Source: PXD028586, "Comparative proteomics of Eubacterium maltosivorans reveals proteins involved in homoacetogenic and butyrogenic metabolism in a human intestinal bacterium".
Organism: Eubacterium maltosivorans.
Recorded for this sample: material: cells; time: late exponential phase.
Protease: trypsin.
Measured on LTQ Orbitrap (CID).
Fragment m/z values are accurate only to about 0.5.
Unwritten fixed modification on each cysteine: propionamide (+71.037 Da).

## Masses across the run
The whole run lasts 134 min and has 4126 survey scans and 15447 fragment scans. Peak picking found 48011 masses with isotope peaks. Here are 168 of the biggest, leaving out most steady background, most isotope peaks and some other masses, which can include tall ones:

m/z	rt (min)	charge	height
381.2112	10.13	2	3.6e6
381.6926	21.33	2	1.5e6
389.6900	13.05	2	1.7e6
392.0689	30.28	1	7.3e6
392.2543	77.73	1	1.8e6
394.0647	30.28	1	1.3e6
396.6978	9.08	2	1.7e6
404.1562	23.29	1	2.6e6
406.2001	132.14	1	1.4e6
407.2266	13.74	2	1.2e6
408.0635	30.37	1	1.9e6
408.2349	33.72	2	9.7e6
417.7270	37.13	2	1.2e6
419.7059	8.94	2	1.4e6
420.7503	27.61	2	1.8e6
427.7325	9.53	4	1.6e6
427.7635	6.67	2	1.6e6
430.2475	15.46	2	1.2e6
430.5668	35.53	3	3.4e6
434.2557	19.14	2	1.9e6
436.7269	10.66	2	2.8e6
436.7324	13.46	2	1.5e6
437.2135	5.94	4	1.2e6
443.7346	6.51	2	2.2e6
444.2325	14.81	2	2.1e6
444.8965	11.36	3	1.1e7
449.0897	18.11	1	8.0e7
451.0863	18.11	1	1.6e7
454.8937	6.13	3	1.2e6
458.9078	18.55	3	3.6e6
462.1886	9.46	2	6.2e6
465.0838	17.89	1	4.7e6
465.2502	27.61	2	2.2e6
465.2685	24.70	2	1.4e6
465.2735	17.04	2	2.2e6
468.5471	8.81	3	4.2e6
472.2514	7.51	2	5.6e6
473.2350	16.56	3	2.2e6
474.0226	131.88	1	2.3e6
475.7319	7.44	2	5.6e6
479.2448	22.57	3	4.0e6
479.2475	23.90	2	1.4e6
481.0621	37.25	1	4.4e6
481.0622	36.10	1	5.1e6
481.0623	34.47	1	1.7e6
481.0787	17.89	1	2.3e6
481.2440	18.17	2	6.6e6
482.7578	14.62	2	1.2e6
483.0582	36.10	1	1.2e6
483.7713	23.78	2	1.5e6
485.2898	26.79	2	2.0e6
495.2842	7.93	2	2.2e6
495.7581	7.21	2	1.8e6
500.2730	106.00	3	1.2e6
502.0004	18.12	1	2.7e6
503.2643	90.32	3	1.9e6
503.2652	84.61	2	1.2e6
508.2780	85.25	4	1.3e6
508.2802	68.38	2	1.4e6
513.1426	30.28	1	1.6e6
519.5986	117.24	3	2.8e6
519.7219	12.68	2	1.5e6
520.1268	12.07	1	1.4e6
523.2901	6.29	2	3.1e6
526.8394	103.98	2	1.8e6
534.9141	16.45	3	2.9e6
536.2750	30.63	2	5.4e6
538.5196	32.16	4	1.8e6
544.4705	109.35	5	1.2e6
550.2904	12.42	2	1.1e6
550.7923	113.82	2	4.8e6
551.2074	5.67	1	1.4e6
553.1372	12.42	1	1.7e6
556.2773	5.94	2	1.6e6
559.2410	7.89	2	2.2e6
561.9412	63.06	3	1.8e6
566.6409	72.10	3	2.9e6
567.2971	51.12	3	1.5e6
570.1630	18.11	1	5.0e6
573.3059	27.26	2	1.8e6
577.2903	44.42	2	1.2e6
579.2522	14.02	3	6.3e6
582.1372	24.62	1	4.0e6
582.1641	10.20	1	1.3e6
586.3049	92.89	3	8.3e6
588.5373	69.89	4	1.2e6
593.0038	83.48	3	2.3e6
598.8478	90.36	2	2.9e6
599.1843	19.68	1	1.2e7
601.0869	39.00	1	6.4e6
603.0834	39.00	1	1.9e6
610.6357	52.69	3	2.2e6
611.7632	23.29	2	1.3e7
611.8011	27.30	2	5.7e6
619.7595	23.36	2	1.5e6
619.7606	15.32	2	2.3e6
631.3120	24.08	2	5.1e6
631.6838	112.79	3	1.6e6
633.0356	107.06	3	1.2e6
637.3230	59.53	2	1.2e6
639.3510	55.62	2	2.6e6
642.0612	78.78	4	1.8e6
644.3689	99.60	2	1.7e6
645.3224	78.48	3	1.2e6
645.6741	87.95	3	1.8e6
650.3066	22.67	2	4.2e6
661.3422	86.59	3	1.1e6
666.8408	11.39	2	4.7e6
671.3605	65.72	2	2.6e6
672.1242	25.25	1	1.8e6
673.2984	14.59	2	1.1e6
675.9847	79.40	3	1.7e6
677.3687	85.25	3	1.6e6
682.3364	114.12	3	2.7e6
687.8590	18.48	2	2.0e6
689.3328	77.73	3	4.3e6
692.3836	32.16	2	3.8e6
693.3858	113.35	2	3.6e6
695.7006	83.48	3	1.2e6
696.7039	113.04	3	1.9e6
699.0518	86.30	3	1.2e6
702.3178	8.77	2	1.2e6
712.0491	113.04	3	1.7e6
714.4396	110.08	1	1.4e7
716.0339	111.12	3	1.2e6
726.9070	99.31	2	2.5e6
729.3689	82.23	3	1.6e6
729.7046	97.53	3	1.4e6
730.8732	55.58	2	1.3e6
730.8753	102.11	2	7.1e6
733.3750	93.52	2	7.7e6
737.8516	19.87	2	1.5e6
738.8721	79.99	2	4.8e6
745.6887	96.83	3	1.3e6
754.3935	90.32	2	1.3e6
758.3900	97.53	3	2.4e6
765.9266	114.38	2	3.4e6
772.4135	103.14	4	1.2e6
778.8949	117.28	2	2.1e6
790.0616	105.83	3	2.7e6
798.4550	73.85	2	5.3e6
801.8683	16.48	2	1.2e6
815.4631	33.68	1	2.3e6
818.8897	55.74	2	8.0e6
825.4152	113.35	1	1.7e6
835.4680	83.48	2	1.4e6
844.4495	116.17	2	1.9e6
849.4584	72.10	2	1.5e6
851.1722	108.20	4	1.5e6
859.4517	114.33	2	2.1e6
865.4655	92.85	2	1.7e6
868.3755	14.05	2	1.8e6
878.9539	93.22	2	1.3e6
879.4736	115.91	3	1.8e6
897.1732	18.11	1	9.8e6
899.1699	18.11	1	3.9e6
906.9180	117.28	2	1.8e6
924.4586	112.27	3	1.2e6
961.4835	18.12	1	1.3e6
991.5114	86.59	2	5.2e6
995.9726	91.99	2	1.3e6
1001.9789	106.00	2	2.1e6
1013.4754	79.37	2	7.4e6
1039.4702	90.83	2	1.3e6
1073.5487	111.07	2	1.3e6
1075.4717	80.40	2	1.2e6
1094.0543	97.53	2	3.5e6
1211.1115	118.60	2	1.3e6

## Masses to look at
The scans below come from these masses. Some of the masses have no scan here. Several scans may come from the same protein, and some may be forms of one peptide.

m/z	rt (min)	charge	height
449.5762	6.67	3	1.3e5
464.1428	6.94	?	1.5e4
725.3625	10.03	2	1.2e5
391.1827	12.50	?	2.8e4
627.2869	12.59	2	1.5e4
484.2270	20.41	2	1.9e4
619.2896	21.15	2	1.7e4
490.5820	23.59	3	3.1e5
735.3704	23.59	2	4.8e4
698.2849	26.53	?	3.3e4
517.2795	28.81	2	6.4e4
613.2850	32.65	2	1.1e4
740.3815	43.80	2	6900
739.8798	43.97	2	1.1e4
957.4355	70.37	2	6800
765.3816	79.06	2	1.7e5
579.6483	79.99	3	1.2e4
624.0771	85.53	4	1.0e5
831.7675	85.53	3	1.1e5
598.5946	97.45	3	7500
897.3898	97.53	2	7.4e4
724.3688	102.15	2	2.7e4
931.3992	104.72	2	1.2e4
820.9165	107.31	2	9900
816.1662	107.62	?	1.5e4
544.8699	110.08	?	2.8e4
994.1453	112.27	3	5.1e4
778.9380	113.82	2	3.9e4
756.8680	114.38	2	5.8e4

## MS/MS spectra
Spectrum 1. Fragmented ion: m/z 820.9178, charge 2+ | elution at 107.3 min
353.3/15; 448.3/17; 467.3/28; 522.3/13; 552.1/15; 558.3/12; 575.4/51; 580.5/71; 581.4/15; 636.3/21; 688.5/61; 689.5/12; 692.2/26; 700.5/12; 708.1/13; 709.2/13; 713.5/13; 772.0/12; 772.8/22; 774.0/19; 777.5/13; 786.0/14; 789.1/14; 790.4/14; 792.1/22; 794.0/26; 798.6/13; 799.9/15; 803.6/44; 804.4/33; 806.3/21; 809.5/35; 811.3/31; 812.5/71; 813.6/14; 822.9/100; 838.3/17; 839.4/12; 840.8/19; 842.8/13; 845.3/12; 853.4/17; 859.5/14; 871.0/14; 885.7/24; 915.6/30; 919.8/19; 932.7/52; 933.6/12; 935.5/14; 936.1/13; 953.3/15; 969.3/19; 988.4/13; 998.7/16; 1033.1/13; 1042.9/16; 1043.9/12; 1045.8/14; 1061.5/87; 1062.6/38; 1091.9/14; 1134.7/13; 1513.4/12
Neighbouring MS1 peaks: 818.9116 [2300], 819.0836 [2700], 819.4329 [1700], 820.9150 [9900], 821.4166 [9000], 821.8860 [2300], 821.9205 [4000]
Match: [-17.0265]-QLQNIEEDIANSRK
Assignment confidence: confident
Source protein: LemA family protein (CPZ25_016500, A0A4P9CB78)
Peak labels:
m/z 1061.5: y9
m/z 580.5: b5
m/z 688.5: y6
m/z 932.7: y8
m/z 575.4: y5
m/z 803.6: y7
m/z 1062.6: y9 isotope
m/z 915.6: y8-17
m/z 467.3: b4
m/z 581.4: b5 isotope
m/z 353.3: b3
m/z 935.5: b8-18
m/z 709.2: y12(2+) or b6
m/z 689.5: y6 isotope
m/z 933.6: y8 isotope

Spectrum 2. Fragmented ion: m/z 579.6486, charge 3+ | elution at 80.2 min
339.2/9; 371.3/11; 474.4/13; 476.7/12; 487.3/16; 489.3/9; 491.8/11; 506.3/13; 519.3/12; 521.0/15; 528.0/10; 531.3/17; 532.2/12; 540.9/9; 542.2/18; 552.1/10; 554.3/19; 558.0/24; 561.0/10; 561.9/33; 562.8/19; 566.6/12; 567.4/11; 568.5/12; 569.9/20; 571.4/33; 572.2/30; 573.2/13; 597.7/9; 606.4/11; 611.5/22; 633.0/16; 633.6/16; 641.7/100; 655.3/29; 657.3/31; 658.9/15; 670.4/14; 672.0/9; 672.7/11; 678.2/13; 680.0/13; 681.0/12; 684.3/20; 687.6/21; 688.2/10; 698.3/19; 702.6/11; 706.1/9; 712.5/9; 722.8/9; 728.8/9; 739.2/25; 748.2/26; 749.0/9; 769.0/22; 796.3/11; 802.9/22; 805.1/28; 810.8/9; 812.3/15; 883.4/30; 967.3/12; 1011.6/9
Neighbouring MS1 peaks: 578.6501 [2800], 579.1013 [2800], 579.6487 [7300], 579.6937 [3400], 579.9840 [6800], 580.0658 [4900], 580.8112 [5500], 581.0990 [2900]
Match: KIELLEKDIESYEK
Assignment confidence: confident
Source protein: V-type ATP synthase subunit I (CPZ25_003355, A0A4P9C726)
Peak labels:
m/z 561.9: y9-18(2+)
m/z 883.4: y7
m/z 655.3: y5
m/z 805.1: y13(2+)
m/z 542.2: b9(2+)
m/z 506.3: y8(2+)
m/z 371.3: b3
m/z 606.4: b10(2+)
m/z 1011.6: y8

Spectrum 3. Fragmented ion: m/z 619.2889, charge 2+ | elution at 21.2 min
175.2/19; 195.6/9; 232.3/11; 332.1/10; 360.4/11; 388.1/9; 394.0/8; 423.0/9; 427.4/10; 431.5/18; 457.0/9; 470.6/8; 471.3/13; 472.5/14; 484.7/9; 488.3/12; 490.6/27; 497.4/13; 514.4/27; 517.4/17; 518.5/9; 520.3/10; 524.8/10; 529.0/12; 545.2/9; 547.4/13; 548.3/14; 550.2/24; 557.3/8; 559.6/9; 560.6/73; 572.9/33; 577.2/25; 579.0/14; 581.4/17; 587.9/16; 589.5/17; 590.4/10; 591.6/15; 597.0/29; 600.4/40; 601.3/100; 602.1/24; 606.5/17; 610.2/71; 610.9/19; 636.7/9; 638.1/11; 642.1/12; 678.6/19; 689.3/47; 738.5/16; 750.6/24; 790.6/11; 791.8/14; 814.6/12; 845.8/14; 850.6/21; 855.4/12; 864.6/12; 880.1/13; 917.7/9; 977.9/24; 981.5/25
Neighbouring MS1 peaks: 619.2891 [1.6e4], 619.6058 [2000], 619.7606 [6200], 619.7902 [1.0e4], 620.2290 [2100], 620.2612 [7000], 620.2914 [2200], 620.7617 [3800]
Match: NAAMTATSIDDK
Assignment confidence: fairly confident
Source protein: LemA family protein (CPZ25_016500, A0A4P9CB78)
Peak labels:
m/z 560.6: b6
m/z 610.2: p-18(2+)
m/z 981.5: y9
m/z 850.6: y8
m/z 678.6: y6
m/z 472.5: b5-17 or y4-18
m/z 471.3: b5-18
m/z 360.4: a4 or y3-17

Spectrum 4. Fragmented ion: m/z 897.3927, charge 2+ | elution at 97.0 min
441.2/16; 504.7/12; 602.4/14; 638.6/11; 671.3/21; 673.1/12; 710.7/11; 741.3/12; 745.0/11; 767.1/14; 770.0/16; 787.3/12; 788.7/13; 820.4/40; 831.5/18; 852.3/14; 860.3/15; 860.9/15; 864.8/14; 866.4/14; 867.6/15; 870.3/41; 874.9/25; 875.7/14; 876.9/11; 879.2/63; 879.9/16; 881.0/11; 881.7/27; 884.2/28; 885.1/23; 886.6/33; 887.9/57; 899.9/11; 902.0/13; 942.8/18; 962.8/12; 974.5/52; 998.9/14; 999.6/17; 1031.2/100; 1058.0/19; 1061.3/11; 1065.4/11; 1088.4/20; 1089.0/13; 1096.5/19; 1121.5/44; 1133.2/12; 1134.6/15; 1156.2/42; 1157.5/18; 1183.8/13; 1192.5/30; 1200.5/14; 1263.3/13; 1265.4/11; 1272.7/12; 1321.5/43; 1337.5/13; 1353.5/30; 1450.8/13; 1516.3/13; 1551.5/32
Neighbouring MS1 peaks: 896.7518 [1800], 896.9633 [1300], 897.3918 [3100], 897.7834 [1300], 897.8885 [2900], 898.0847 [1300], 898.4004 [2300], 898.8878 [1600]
Match: NQTEEAFSTMDVYMK
Assignment confidence: confident
Source protein: LemA family protein (CPZ25_016500, A0A4P9CB78)
Peak labels:
m/z 974.5: y8
m/z 1121.5: y9
m/z 1321.5: y11
m/z 820.4: b7
m/z 1551.5: y13
m/z 1192.5: y10
m/z 1353.5: b12
m/z 441.2: y3
m/z 602.4: b5
m/z 1450.8: y12
m/z 673.1: b6

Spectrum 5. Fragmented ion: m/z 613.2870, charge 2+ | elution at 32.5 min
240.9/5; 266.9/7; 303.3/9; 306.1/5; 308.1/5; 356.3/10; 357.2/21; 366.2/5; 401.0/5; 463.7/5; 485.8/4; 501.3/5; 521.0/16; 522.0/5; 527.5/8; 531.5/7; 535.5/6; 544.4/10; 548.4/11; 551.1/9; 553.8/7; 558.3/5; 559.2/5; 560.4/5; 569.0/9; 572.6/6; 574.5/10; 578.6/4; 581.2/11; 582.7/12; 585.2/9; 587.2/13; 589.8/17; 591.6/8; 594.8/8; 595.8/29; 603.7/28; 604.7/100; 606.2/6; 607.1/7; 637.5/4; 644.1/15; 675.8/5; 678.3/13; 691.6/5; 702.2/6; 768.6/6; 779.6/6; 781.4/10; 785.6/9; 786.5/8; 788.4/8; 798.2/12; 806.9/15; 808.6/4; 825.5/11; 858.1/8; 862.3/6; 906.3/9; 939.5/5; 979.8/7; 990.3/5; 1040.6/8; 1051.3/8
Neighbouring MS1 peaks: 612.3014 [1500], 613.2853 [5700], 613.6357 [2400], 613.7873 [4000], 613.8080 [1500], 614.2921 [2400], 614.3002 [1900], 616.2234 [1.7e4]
Match: ANTNFM[+15.9949]DLQR
Assignment confidence: confident
Source protein: LemA family protein (CPZ25_016500, A0A4P9CB78)
Peak labels:
m/z 604.7: p-18(2+)
m/z 521.0: y8(2+)
m/z 678.3: y5 or b6-17
m/z 825.5: y6
m/z 548.4: b5
m/z 303.3: y2
m/z 906.3: b8-17
m/z 1040.6: y8
m/z 939.5: y7

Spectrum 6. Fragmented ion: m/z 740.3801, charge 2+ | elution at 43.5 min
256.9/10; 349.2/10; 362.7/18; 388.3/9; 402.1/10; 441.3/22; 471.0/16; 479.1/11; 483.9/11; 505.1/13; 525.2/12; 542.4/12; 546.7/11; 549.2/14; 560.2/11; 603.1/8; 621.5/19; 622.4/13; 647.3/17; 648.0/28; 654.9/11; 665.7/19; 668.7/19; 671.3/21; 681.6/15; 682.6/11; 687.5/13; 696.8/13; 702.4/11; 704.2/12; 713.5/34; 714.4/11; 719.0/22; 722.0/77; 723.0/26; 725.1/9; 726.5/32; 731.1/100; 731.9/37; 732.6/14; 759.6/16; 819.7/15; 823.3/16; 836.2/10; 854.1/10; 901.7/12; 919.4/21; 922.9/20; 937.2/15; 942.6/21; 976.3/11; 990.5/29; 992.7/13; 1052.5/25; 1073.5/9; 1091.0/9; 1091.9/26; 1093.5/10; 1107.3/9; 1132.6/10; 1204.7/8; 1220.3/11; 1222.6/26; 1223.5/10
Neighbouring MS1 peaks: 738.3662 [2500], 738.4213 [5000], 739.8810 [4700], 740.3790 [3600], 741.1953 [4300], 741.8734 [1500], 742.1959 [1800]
Match: NAAMTATSIDDKLK picked at isotope +1
Assignment confidence: confident
Source protein: LemA family protein (CPZ25_016500, A0A4P9CB78)
Peak labels:
m/z 731.1: p-18(2+)
m/z 713.5: y6-18
m/z 990.5: y9
m/z 1222.6: y11
m/z 919.4: y8
m/z 647.3: y12(2+)
m/z 542.4: b6-18
m/z 714.4: y6-18 isotope
m/z 976.3: b10
m/z 560.2: b6
m/z 1223.5: y11 isotope
m/z 388.3: y3
m/z 1073.5: b11-18

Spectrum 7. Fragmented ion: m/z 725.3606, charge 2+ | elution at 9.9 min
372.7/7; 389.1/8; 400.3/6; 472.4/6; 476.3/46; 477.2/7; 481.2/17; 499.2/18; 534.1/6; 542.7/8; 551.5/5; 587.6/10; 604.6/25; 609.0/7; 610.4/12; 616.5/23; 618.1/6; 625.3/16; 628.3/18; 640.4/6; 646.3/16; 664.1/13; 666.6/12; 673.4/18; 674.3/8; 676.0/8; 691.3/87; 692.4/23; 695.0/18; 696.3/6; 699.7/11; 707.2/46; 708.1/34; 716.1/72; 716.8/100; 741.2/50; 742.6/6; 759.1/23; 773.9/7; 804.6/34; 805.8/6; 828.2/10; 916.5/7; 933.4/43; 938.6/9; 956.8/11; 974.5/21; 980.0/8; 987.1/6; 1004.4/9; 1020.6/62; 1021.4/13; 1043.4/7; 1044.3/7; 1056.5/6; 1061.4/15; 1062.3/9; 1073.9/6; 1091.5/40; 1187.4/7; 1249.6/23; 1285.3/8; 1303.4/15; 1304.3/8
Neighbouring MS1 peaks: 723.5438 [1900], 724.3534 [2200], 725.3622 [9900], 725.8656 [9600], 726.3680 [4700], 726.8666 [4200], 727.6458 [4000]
Match: VTGTASEISQSNQK
Assignment confidence: confident
Source protein: V-type ATP synthase subunit I (CPZ25_003355, A0A4P9C726)
Peak labels:
m/z 691.3: y6
m/z 716.1: p-18(2+)
m/z 1020.6: y9
m/z 476.3: y4
m/z 933.4: y8
m/z 1091.5: y10
m/z 804.6: y7
m/z 616.5: y12-18(2+)
m/z 1249.6: y12
m/z 692.4: y6 isotope
m/z 974.5: b10
m/z 628.3: b7-18
m/z 499.2: b6-18
m/z 673.4: y6-18
m/z 646.3: b7
m/z 625.3: y12(2+)
m/z 1303.4: b13
m/z 1061.4: b11
m/z 1062.3: b11 isotope
m/z 389.1: y3
m/z 674.3: y6-18 isotope
m/z 676.0: y13(2+)
m/z 1304.3: b13 isotope
m/z 1043.4: b11-18
m/z 916.5: y8-17
m/z 477.2: y4 isotope
m/z 805.8: y7 isotope

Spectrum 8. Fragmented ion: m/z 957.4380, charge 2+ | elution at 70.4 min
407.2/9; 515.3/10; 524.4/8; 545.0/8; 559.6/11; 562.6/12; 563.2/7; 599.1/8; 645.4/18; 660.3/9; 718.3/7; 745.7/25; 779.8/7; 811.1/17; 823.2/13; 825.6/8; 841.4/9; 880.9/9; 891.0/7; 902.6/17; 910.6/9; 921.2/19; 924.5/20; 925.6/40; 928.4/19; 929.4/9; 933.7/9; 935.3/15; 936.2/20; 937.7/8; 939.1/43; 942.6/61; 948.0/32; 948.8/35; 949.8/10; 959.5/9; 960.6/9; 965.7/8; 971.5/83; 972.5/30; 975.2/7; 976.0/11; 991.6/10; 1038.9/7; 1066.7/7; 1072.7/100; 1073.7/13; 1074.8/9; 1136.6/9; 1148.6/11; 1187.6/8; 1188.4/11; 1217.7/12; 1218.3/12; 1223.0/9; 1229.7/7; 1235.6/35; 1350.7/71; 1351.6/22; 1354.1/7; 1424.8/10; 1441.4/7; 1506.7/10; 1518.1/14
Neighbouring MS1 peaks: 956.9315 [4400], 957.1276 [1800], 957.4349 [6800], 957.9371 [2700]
Match: not identified

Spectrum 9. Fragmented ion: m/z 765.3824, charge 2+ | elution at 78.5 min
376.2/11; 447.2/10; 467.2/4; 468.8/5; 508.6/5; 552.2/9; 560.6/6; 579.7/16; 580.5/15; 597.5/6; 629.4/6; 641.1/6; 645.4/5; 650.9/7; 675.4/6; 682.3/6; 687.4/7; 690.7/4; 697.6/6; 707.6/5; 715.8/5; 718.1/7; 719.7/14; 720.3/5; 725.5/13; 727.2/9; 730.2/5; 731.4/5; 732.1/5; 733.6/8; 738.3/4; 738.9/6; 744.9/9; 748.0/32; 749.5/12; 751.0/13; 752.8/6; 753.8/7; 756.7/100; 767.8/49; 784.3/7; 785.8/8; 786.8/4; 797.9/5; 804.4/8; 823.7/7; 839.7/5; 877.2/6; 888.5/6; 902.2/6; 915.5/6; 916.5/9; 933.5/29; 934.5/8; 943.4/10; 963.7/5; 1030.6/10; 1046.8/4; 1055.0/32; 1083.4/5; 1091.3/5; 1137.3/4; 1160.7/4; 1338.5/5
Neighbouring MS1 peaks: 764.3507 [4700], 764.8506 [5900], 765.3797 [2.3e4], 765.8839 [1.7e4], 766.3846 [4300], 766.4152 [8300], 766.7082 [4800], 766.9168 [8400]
Match: QLQNIEEDIANSR
Assignment confidence: confident
Source protein: LemA family protein (CPZ25_016500, A0A4P9CB78)
Peak labels:
m/z 756.7: p-18(2+)
m/z 933.5: y8
m/z 376.2: y3
m/z 447.2: y4
m/z 916.5: y8-17
m/z 804.4: y7
m/z 934.5: y8 isotope
m/z 675.4: y6
m/z 597.5: b5
m/z 915.5: y8-18
m/z 1338.5: b12-17
m/z 1160.7: y10

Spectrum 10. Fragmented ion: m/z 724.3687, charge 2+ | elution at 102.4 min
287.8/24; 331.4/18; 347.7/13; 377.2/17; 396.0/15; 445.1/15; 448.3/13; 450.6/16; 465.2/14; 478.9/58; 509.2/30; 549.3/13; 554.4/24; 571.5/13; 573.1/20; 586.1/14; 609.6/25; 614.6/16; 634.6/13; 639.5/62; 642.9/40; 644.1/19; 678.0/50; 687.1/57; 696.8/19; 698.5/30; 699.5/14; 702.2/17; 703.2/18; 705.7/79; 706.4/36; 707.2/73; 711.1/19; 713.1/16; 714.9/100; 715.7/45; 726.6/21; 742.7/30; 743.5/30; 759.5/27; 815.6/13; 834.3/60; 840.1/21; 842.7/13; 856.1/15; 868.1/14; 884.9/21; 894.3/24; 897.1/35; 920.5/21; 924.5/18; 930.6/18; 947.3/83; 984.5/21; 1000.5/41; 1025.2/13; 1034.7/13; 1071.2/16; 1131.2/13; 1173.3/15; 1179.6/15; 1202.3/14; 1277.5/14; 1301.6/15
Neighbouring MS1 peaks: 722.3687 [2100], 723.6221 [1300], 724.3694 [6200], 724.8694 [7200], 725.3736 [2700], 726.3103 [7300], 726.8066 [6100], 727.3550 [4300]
Match: GLVGCIEAADAMVK
Assignment confidence: confident
Source protein: Propanediol utilization microcompartment protein PduA (pduA, A0A4P9C8G1)
Peak labels:
m/z 714.9: p-18(2+)
m/z 947.3: y9
m/z 705.7: y7
m/z 639.5: y12(2+)
m/z 834.3: y8
m/z 1000.5: b10
m/z 377.2: y3
m/z 1301.6: b13
m/z 1277.5: y12
m/z 448.3: y4
m/z 634.6: y6

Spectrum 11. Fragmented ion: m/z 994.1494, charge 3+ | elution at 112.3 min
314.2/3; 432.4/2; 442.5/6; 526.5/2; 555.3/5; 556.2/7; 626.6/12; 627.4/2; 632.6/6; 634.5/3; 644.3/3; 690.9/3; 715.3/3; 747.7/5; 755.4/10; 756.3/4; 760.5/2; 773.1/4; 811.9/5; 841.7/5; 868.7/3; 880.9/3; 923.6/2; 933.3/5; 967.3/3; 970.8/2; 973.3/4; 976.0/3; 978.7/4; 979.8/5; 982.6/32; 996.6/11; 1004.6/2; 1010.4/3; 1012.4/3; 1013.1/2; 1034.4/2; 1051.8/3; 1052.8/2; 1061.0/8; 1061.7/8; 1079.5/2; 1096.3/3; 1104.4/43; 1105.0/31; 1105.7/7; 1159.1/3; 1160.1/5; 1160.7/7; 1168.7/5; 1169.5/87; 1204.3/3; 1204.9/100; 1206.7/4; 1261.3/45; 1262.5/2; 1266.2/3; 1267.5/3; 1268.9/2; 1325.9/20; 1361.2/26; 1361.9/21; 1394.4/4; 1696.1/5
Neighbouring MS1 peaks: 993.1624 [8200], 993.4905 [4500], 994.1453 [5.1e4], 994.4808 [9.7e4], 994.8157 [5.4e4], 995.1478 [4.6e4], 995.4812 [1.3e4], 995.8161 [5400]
Match: QMAELAESQQELELLSEQYKAEQER
Assignment confidence: confident
Source protein: V-type ATP synthase subunit I (CPZ25_003355, A0A4P9C726)
Peak labels:
m/z 1204.9: y20(2+)
m/z 1169.5: y19(2+)
m/z 1261.3: y21(2+)
m/z 1104.4: y18(2+)
m/z 1361.2: y23(2+)
m/z 1325.9: y22(2+)
m/z 996.6: y16(2+)
m/z 755.4: b7-18
m/z 1061.0: y17(2+)
m/z 556.2: b5-17
m/z 811.9: y13(2+)
m/z 555.3: b5-18
m/z 1267.5: y10
m/z 690.9: y11(2+)
m/z 644.3: b6
m/z 634.5: y10(2+)
m/z 314.2: b3-17
m/z 868.7: y14(2+)
m/z 923.6: y7
m/z 432.4: y3
m/z 760.5: y6

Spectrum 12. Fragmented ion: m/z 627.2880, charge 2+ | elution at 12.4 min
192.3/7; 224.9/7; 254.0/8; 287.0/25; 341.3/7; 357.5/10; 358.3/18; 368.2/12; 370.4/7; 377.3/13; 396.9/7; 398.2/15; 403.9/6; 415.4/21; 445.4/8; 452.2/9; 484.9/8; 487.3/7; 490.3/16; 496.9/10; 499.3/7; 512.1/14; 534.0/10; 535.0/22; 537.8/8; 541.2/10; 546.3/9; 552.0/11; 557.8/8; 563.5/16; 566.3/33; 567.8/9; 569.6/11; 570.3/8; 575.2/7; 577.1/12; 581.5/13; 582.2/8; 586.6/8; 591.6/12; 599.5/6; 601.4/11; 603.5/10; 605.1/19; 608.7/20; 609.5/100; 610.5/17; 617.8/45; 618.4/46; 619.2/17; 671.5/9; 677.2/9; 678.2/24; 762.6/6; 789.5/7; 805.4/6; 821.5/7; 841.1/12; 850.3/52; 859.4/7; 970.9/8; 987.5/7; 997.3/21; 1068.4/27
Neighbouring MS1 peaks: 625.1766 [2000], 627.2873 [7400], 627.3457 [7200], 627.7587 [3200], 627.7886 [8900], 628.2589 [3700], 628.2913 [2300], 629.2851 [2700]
Compared with scan 3, the neutral mass is about 16.00 Da heavier. Shared peaks include that scan's y6 and y8. Moved by the same mass: that scan's y9 to 997.3.
Match: NAAM[+15.9949]TATSIDDK
Assignment confidence: confident
Source protein: LemA family protein (CPZ25_016500, A0A4P9CB78)
Peak labels:
m/z 850.3: y8
m/z 618.4: p-18(2+)
m/z 1068.4: y10
m/z 678.2: y6
m/z 997.3: y9
m/z 490.3: y4 or y9-18(2+)
m/z 577.1: y5
m/z 677.2: b7
m/z 499.3: y9(2+)
m/z 859.4: b9-18

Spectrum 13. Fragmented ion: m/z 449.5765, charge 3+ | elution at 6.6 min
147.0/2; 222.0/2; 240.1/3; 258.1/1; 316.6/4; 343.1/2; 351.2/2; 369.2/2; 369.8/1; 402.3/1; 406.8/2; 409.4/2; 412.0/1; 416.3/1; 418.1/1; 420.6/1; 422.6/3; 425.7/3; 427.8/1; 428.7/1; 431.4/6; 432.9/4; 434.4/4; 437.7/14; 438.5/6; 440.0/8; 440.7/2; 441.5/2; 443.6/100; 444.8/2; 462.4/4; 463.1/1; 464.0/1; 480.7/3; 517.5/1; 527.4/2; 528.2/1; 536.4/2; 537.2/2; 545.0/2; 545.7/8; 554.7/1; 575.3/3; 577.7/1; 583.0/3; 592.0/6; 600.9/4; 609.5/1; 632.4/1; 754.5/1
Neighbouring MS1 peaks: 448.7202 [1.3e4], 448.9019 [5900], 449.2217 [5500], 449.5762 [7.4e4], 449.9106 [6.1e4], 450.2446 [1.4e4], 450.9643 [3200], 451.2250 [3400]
Match: EKEKEQISVEK
Assignment confidence: confident
Source protein: Uncharacterized protein (CPZ25_013195, A0A4P9C9H5)
Peak labels:
m/z 462.4: y4
m/z 240.1: b2-18
m/z 480.7: y8(2+)
m/z 575.3: y5
m/z 147.0: y1

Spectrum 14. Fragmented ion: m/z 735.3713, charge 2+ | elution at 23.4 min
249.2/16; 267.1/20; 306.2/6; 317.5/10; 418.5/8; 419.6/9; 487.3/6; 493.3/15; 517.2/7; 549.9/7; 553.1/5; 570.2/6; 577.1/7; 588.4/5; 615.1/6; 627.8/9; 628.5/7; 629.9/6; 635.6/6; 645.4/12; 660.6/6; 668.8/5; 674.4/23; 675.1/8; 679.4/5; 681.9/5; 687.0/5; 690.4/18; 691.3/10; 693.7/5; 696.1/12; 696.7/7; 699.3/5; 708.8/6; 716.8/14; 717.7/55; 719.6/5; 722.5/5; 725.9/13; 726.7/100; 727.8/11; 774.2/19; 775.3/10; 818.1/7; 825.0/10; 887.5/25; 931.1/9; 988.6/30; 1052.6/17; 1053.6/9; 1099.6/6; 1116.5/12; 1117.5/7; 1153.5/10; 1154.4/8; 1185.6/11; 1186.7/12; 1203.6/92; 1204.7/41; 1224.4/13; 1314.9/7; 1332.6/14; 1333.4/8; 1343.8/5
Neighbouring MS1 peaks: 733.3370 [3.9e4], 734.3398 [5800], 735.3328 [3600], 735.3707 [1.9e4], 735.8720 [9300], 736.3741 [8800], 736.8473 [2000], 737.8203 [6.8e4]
Match: HESQTLEQVTAAR
Assignment confidence: confident
Source protein: LemA family protein (CPZ25_016500, A0A4P9CB78)
Peak labels:
m/z 726.7: p-18(2+)
m/z 1203.6: y11
m/z 1204.7: y11 isotope
m/z 988.6: y9
m/z 887.5: y8
m/z 267.1: b2
m/z 774.2: y7
m/z 1052.6: b9
m/z 249.2: b2-18
m/z 1332.6: y12
m/z 1224.4: b11
m/z 696.1: b6
m/z 645.4: y6
m/z 1116.5: y10
m/z 1185.6: y11-18
m/z 775.3: y7 isotope
m/z 1153.5: b10
m/z 1053.6: b9 isotope
m/z 1154.4: b10 isotope
m/z 1117.5: y10 isotope
m/z 517.2: y5
m/z 1099.6: y10-17
m/z 679.4: b6-17

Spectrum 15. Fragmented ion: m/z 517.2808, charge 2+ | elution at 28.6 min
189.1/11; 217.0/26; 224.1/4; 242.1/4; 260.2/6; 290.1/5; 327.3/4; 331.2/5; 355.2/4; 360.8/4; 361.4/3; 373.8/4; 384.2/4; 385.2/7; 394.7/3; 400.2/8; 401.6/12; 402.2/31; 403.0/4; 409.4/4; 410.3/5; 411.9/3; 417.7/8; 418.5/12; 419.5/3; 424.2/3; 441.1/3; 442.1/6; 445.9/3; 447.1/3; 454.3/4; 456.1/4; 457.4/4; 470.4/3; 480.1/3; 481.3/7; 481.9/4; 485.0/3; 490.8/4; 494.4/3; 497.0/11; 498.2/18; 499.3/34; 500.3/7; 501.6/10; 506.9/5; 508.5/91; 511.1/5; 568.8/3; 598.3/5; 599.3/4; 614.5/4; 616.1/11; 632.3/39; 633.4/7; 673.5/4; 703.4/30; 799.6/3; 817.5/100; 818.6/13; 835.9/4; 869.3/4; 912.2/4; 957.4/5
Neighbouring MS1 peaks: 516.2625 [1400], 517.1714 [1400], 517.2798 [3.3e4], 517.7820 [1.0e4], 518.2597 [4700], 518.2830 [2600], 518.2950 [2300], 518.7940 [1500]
Match: SENALTGTLK
Assignment confidence: confident
Source protein: LemA family protein (CPZ25_016500, A0A4P9CB78)
Peak labels:
m/z 817.5: y8
m/z 508.5: p-18(2+)
m/z 632.3: y6
m/z 402.2: b4
m/z 703.4: y7
m/z 217.0: b2
m/z 498.2: b5-17
m/z 818.6: y8 isotope
m/z 418.5: y4
m/z 616.1: b6
m/z 189.1: a2
m/z 633.4: y6 isotope
m/z 385.2: b4-17
m/z 260.2: y2
m/z 331.2: b3
m/z 598.3: b6-18
m/z 614.5: y6-18
m/z 673.5: b7
m/z 384.2: b4-18
m/z 419.5: y4 isotope
m/z 799.6: y8-18
m/z 361.4: y3

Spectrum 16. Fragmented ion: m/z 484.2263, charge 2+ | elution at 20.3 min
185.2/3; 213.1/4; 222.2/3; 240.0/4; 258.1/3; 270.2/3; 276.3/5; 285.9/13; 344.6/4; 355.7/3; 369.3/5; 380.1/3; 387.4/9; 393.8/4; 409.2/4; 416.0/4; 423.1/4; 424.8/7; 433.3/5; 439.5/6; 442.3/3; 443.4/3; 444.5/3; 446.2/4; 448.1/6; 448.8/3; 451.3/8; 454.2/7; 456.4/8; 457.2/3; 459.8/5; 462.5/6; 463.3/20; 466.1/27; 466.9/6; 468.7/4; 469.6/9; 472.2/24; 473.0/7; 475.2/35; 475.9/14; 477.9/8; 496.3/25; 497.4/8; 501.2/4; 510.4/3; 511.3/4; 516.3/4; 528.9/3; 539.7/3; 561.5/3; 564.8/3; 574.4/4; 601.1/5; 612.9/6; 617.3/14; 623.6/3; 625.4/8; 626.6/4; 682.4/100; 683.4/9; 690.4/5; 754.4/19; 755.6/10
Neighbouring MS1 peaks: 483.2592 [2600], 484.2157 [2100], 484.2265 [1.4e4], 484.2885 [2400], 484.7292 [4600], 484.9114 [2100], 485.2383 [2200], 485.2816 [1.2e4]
Match: DGIGEGYTR
Assignment confidence: confident
Source protein: V-type ATP synthase beta chain (atpB, A0A4P9C7M2)
Peak labels:
m/z 682.4: y6
m/z 475.2: p-18(2+)
m/z 496.3: y4
m/z 472.2: b5
m/z 683.4: y6 isotope
m/z 625.4: y5
m/z 497.4: y4 isotope
m/z 454.2: b5-18
m/z 473.0: b5 isotope
m/z 276.3: y2
m/z 511.3: b6-18

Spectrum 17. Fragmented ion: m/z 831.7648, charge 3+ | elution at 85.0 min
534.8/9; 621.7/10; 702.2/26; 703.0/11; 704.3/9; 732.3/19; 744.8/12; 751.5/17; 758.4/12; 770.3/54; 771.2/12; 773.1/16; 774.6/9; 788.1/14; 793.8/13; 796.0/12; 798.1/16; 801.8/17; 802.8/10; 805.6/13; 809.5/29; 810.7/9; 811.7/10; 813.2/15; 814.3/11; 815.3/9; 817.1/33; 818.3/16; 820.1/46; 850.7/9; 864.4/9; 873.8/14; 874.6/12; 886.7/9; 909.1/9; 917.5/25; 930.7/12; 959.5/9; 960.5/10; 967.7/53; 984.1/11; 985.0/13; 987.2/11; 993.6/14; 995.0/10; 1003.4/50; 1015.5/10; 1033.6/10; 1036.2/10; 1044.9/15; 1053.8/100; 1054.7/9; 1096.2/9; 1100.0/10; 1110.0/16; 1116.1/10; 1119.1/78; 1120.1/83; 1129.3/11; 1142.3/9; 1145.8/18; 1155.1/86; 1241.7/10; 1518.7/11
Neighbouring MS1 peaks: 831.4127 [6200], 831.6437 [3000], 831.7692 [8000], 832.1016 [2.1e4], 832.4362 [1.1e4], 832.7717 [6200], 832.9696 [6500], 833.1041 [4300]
Match: NAAMTATSIDDKLKSENALTGTLK
Assignment confidence: fairly confident
Source protein: LemA family protein (CPZ25_016500, A0A4P9CB78)
Peak labels:
m/z 1053.8: y20(2+)
m/z 1155.1: y22(2+)
m/z 1119.1: y21(2+)
m/z 770.3: y22(3+)
m/z 967.7: y18(2+)
m/z 1003.4: y19(2+)
m/z 817.1: y15(2+)
m/z 702.2: y13(2+)
m/z 873.8: y16(2+)
m/z 1015.5: y10-18
m/z 1033.6: y10
m/z 774.6: b15(2+)

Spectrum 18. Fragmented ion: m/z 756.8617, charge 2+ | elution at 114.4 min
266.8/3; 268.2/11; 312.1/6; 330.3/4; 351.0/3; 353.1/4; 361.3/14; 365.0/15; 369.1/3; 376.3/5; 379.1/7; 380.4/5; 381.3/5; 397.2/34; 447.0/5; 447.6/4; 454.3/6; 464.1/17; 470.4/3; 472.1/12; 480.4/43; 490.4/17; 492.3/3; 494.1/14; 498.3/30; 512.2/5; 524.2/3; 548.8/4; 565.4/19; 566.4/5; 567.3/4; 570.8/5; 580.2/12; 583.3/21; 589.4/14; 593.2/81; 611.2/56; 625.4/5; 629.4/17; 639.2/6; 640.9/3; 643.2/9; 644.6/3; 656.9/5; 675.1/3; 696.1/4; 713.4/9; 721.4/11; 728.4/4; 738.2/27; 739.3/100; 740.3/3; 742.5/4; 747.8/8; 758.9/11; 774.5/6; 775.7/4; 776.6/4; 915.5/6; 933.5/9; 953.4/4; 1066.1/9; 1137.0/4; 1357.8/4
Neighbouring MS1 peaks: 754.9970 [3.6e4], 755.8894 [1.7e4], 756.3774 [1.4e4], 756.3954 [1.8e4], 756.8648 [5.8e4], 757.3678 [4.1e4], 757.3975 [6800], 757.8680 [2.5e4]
Against scan 9, this peptide measures about 17.04 Da lighter. Shared peaks include scan 9's y4 and y8. Moved by the same mass: scan 9's b5 to 580.2.
Match: [-17.0265]-QLQNIEEDIANSR
Assignment confidence: fairly confident
Source protein: LemA family protein (CPZ25_016500, A0A4P9CB78)
Peak labels:
m/z 580.2: b5
m/z 933.5: y8
m/z 747.8: p-18(2+)
m/z 447.0: y4
m/z 353.1: b3
m/z 953.4: b8

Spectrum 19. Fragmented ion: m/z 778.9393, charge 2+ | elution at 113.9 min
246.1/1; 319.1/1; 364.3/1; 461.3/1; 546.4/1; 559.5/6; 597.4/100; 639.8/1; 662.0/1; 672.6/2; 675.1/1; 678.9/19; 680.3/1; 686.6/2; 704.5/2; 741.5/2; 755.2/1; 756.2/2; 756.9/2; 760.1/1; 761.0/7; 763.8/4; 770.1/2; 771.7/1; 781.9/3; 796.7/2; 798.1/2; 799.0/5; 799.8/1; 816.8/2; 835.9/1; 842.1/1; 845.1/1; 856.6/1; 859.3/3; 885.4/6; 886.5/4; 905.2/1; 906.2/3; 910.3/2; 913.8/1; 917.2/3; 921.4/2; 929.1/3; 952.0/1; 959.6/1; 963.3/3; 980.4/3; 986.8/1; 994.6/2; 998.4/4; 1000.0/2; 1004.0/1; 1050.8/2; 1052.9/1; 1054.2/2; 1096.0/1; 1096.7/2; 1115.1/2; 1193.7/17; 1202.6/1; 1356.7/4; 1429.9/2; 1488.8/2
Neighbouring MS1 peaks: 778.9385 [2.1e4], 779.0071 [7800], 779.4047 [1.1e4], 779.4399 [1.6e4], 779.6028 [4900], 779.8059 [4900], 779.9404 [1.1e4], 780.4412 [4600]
Match: SIYPPIDVLPSLSR
Assignment confidence: confident
Source protein: V-type ATP synthase beta chain (atpB, A0A4P9C7M2)
Peak labels:
m/z 597.4: y11(2+)
m/z 678.9: y12(2+)
m/z 1193.7: y11
m/z 885.4: b8
m/z 559.5: y5
m/z 998.4: b9
m/z 1356.7: y12
m/z 980.4: b9-18
m/z 672.6: y6
m/z 1096.7: y10

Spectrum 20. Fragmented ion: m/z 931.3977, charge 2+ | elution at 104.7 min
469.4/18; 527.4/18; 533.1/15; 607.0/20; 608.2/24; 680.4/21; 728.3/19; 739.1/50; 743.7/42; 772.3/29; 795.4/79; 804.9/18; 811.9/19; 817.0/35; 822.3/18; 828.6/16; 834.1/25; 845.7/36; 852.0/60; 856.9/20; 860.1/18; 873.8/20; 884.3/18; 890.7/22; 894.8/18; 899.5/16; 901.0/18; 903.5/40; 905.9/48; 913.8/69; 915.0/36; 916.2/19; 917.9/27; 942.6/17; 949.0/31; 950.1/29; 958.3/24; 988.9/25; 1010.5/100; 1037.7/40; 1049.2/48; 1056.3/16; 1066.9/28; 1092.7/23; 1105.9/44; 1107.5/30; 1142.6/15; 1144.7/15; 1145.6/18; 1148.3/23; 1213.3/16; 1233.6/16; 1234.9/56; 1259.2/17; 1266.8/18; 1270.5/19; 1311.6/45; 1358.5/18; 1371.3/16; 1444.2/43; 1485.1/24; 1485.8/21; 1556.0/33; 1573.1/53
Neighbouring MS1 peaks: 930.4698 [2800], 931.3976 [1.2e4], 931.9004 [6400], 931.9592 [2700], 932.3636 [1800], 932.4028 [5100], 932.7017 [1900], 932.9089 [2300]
Match: AFEDEFLSQDFDENR
Assignment confidence: confident
Source protein: V-type ATP synthase beta chain (atpB, A0A4P9C7M2)
Peak labels:
m/z 1010.5: y8
m/z 795.4: y6
m/z 852.0: b7
m/z 739.1: b6
m/z 1444.2: b12
m/z 834.1: b7-18
m/z 1270.5: y10
m/z 822.3: y13(2+)
m/z 533.1: y4

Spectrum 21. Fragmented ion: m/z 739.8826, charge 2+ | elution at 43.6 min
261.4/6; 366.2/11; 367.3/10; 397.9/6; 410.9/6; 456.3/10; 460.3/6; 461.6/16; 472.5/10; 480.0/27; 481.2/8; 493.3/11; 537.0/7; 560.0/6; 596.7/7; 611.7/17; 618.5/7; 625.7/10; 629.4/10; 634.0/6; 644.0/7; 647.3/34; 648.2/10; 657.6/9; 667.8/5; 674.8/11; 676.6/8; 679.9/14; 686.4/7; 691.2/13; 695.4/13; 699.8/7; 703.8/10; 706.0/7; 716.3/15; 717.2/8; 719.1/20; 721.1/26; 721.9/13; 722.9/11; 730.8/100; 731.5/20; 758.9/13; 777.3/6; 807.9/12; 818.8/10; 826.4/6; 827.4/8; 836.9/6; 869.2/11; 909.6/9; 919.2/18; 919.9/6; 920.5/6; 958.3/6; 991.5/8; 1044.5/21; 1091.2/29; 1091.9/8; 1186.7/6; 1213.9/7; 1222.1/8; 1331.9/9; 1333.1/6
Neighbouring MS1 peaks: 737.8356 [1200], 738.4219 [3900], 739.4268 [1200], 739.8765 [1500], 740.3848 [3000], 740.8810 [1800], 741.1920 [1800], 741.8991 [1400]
Match: NAAMTATSIDDKLK
Assignment confidence: fairly confident
Source protein: LemA family protein (CPZ25_016500, A0A4P9CB78)
Peak labels:
m/z 730.8: p-18(2+)
m/z 647.3: y12(2+)
m/z 1091.2: b11 or y10
m/z 919.2: y8
m/z 611.7: y11(2+)
m/z 644.0: b7-17
m/z 958.3: b10-18
m/z 560.0: b6
m/z 460.3: y8(2+)

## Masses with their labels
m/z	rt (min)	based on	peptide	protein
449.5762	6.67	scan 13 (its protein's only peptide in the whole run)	EKEKEQISVEK	Uncharacterized protein (A0A4P9C9H5) (rests on one peptide)
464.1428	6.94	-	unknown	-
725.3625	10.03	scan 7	VTGTASEISQSNQK	V-type ATP synthase subunit I (A0A4P9C726)
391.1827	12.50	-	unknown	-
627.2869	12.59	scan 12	NAAM[+15.9949]TATSIDDK	LemA family protein (A0A4P9CB78)
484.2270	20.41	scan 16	DGIGEGYTR	atpB
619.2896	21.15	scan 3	NAAMTATSIDDK	LemA family protein (A0A4P9CB78)
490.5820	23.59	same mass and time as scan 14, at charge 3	HESQTLEQVTAAR	LemA family protein (A0A4P9CB78)
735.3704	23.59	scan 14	HESQTLEQVTAAR	LemA family protein (A0A4P9CB78)
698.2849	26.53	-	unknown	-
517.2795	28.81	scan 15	SENALTGTLK	LemA family protein (A0A4P9CB78)
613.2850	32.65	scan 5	ANTNFM[+15.9949]DLQR	LemA family protein (A0A4P9CB78)
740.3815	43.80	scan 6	NAAMTATSIDDKLK picked at isotope +1	LemA family protein (A0A4P9CB78)
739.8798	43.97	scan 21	NAAMTATSIDDKLK	LemA family protein (A0A4P9CB78)
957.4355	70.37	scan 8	unknown	-
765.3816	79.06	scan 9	QLQNIEEDIANSR	LemA family protein (A0A4P9CB78)
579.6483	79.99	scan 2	KIELLEKDIESYEK	V-type ATP synthase subunit I (A0A4P9C726)
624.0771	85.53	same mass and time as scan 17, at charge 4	NAAMTATSIDDKLKSENALTGTLK	LemA family protein (A0A4P9CB78)
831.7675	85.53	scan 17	NAAMTATSIDDKLKSENALTGTLK	LemA family protein (A0A4P9CB78)
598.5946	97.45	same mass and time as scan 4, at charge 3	NQTEEAFSTMDVYMK	LemA family protein (A0A4P9CB78)
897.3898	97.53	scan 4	NQTEEAFSTMDVYMK	LemA family protein (A0A4P9CB78)
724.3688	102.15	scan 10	GLVGCIEAADAMVK	pduA
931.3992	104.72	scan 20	AFEDEFLSQDFDENR	atpB
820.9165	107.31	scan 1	[-17.0265]-QLQNIEEDIANSRK	LemA family protein (A0A4P9CB78)
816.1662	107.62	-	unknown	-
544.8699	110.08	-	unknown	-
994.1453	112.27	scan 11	QMAELAESQQELELLSEQYKAEQER	V-type ATP synthase subunit I (A0A4P9C726)
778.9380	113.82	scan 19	SIYPPIDVLPSLSR	atpB
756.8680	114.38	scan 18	[-17.0265]-QLQNIEEDIANSR	LemA family protein (A0A4P9CB78)

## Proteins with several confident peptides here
- Scans 1, 3, 4, 5, 6, 9, 12, 14, 15, 17, 18 and 21: 9 peptides of LemA family protein (CPZ25_016500, A0A4P9CB78). These scans cover residues 30-44, 63-99 and 113-136 of its 184 residues.
- Scans 2, 7 and 11: 3 peptides of V-type ATP synthase subunit I (CPZ25_003355, A0A4P9C726). These scans cover residues 207-259 of its 624 residues.
- Scans 16, 19 and 20: 3 peptides of V-type ATP synthase beta chain (atpB, A0A4P9C7M2). These scans cover residues 339-352, 356-364 and 409-423 of its 461 residues.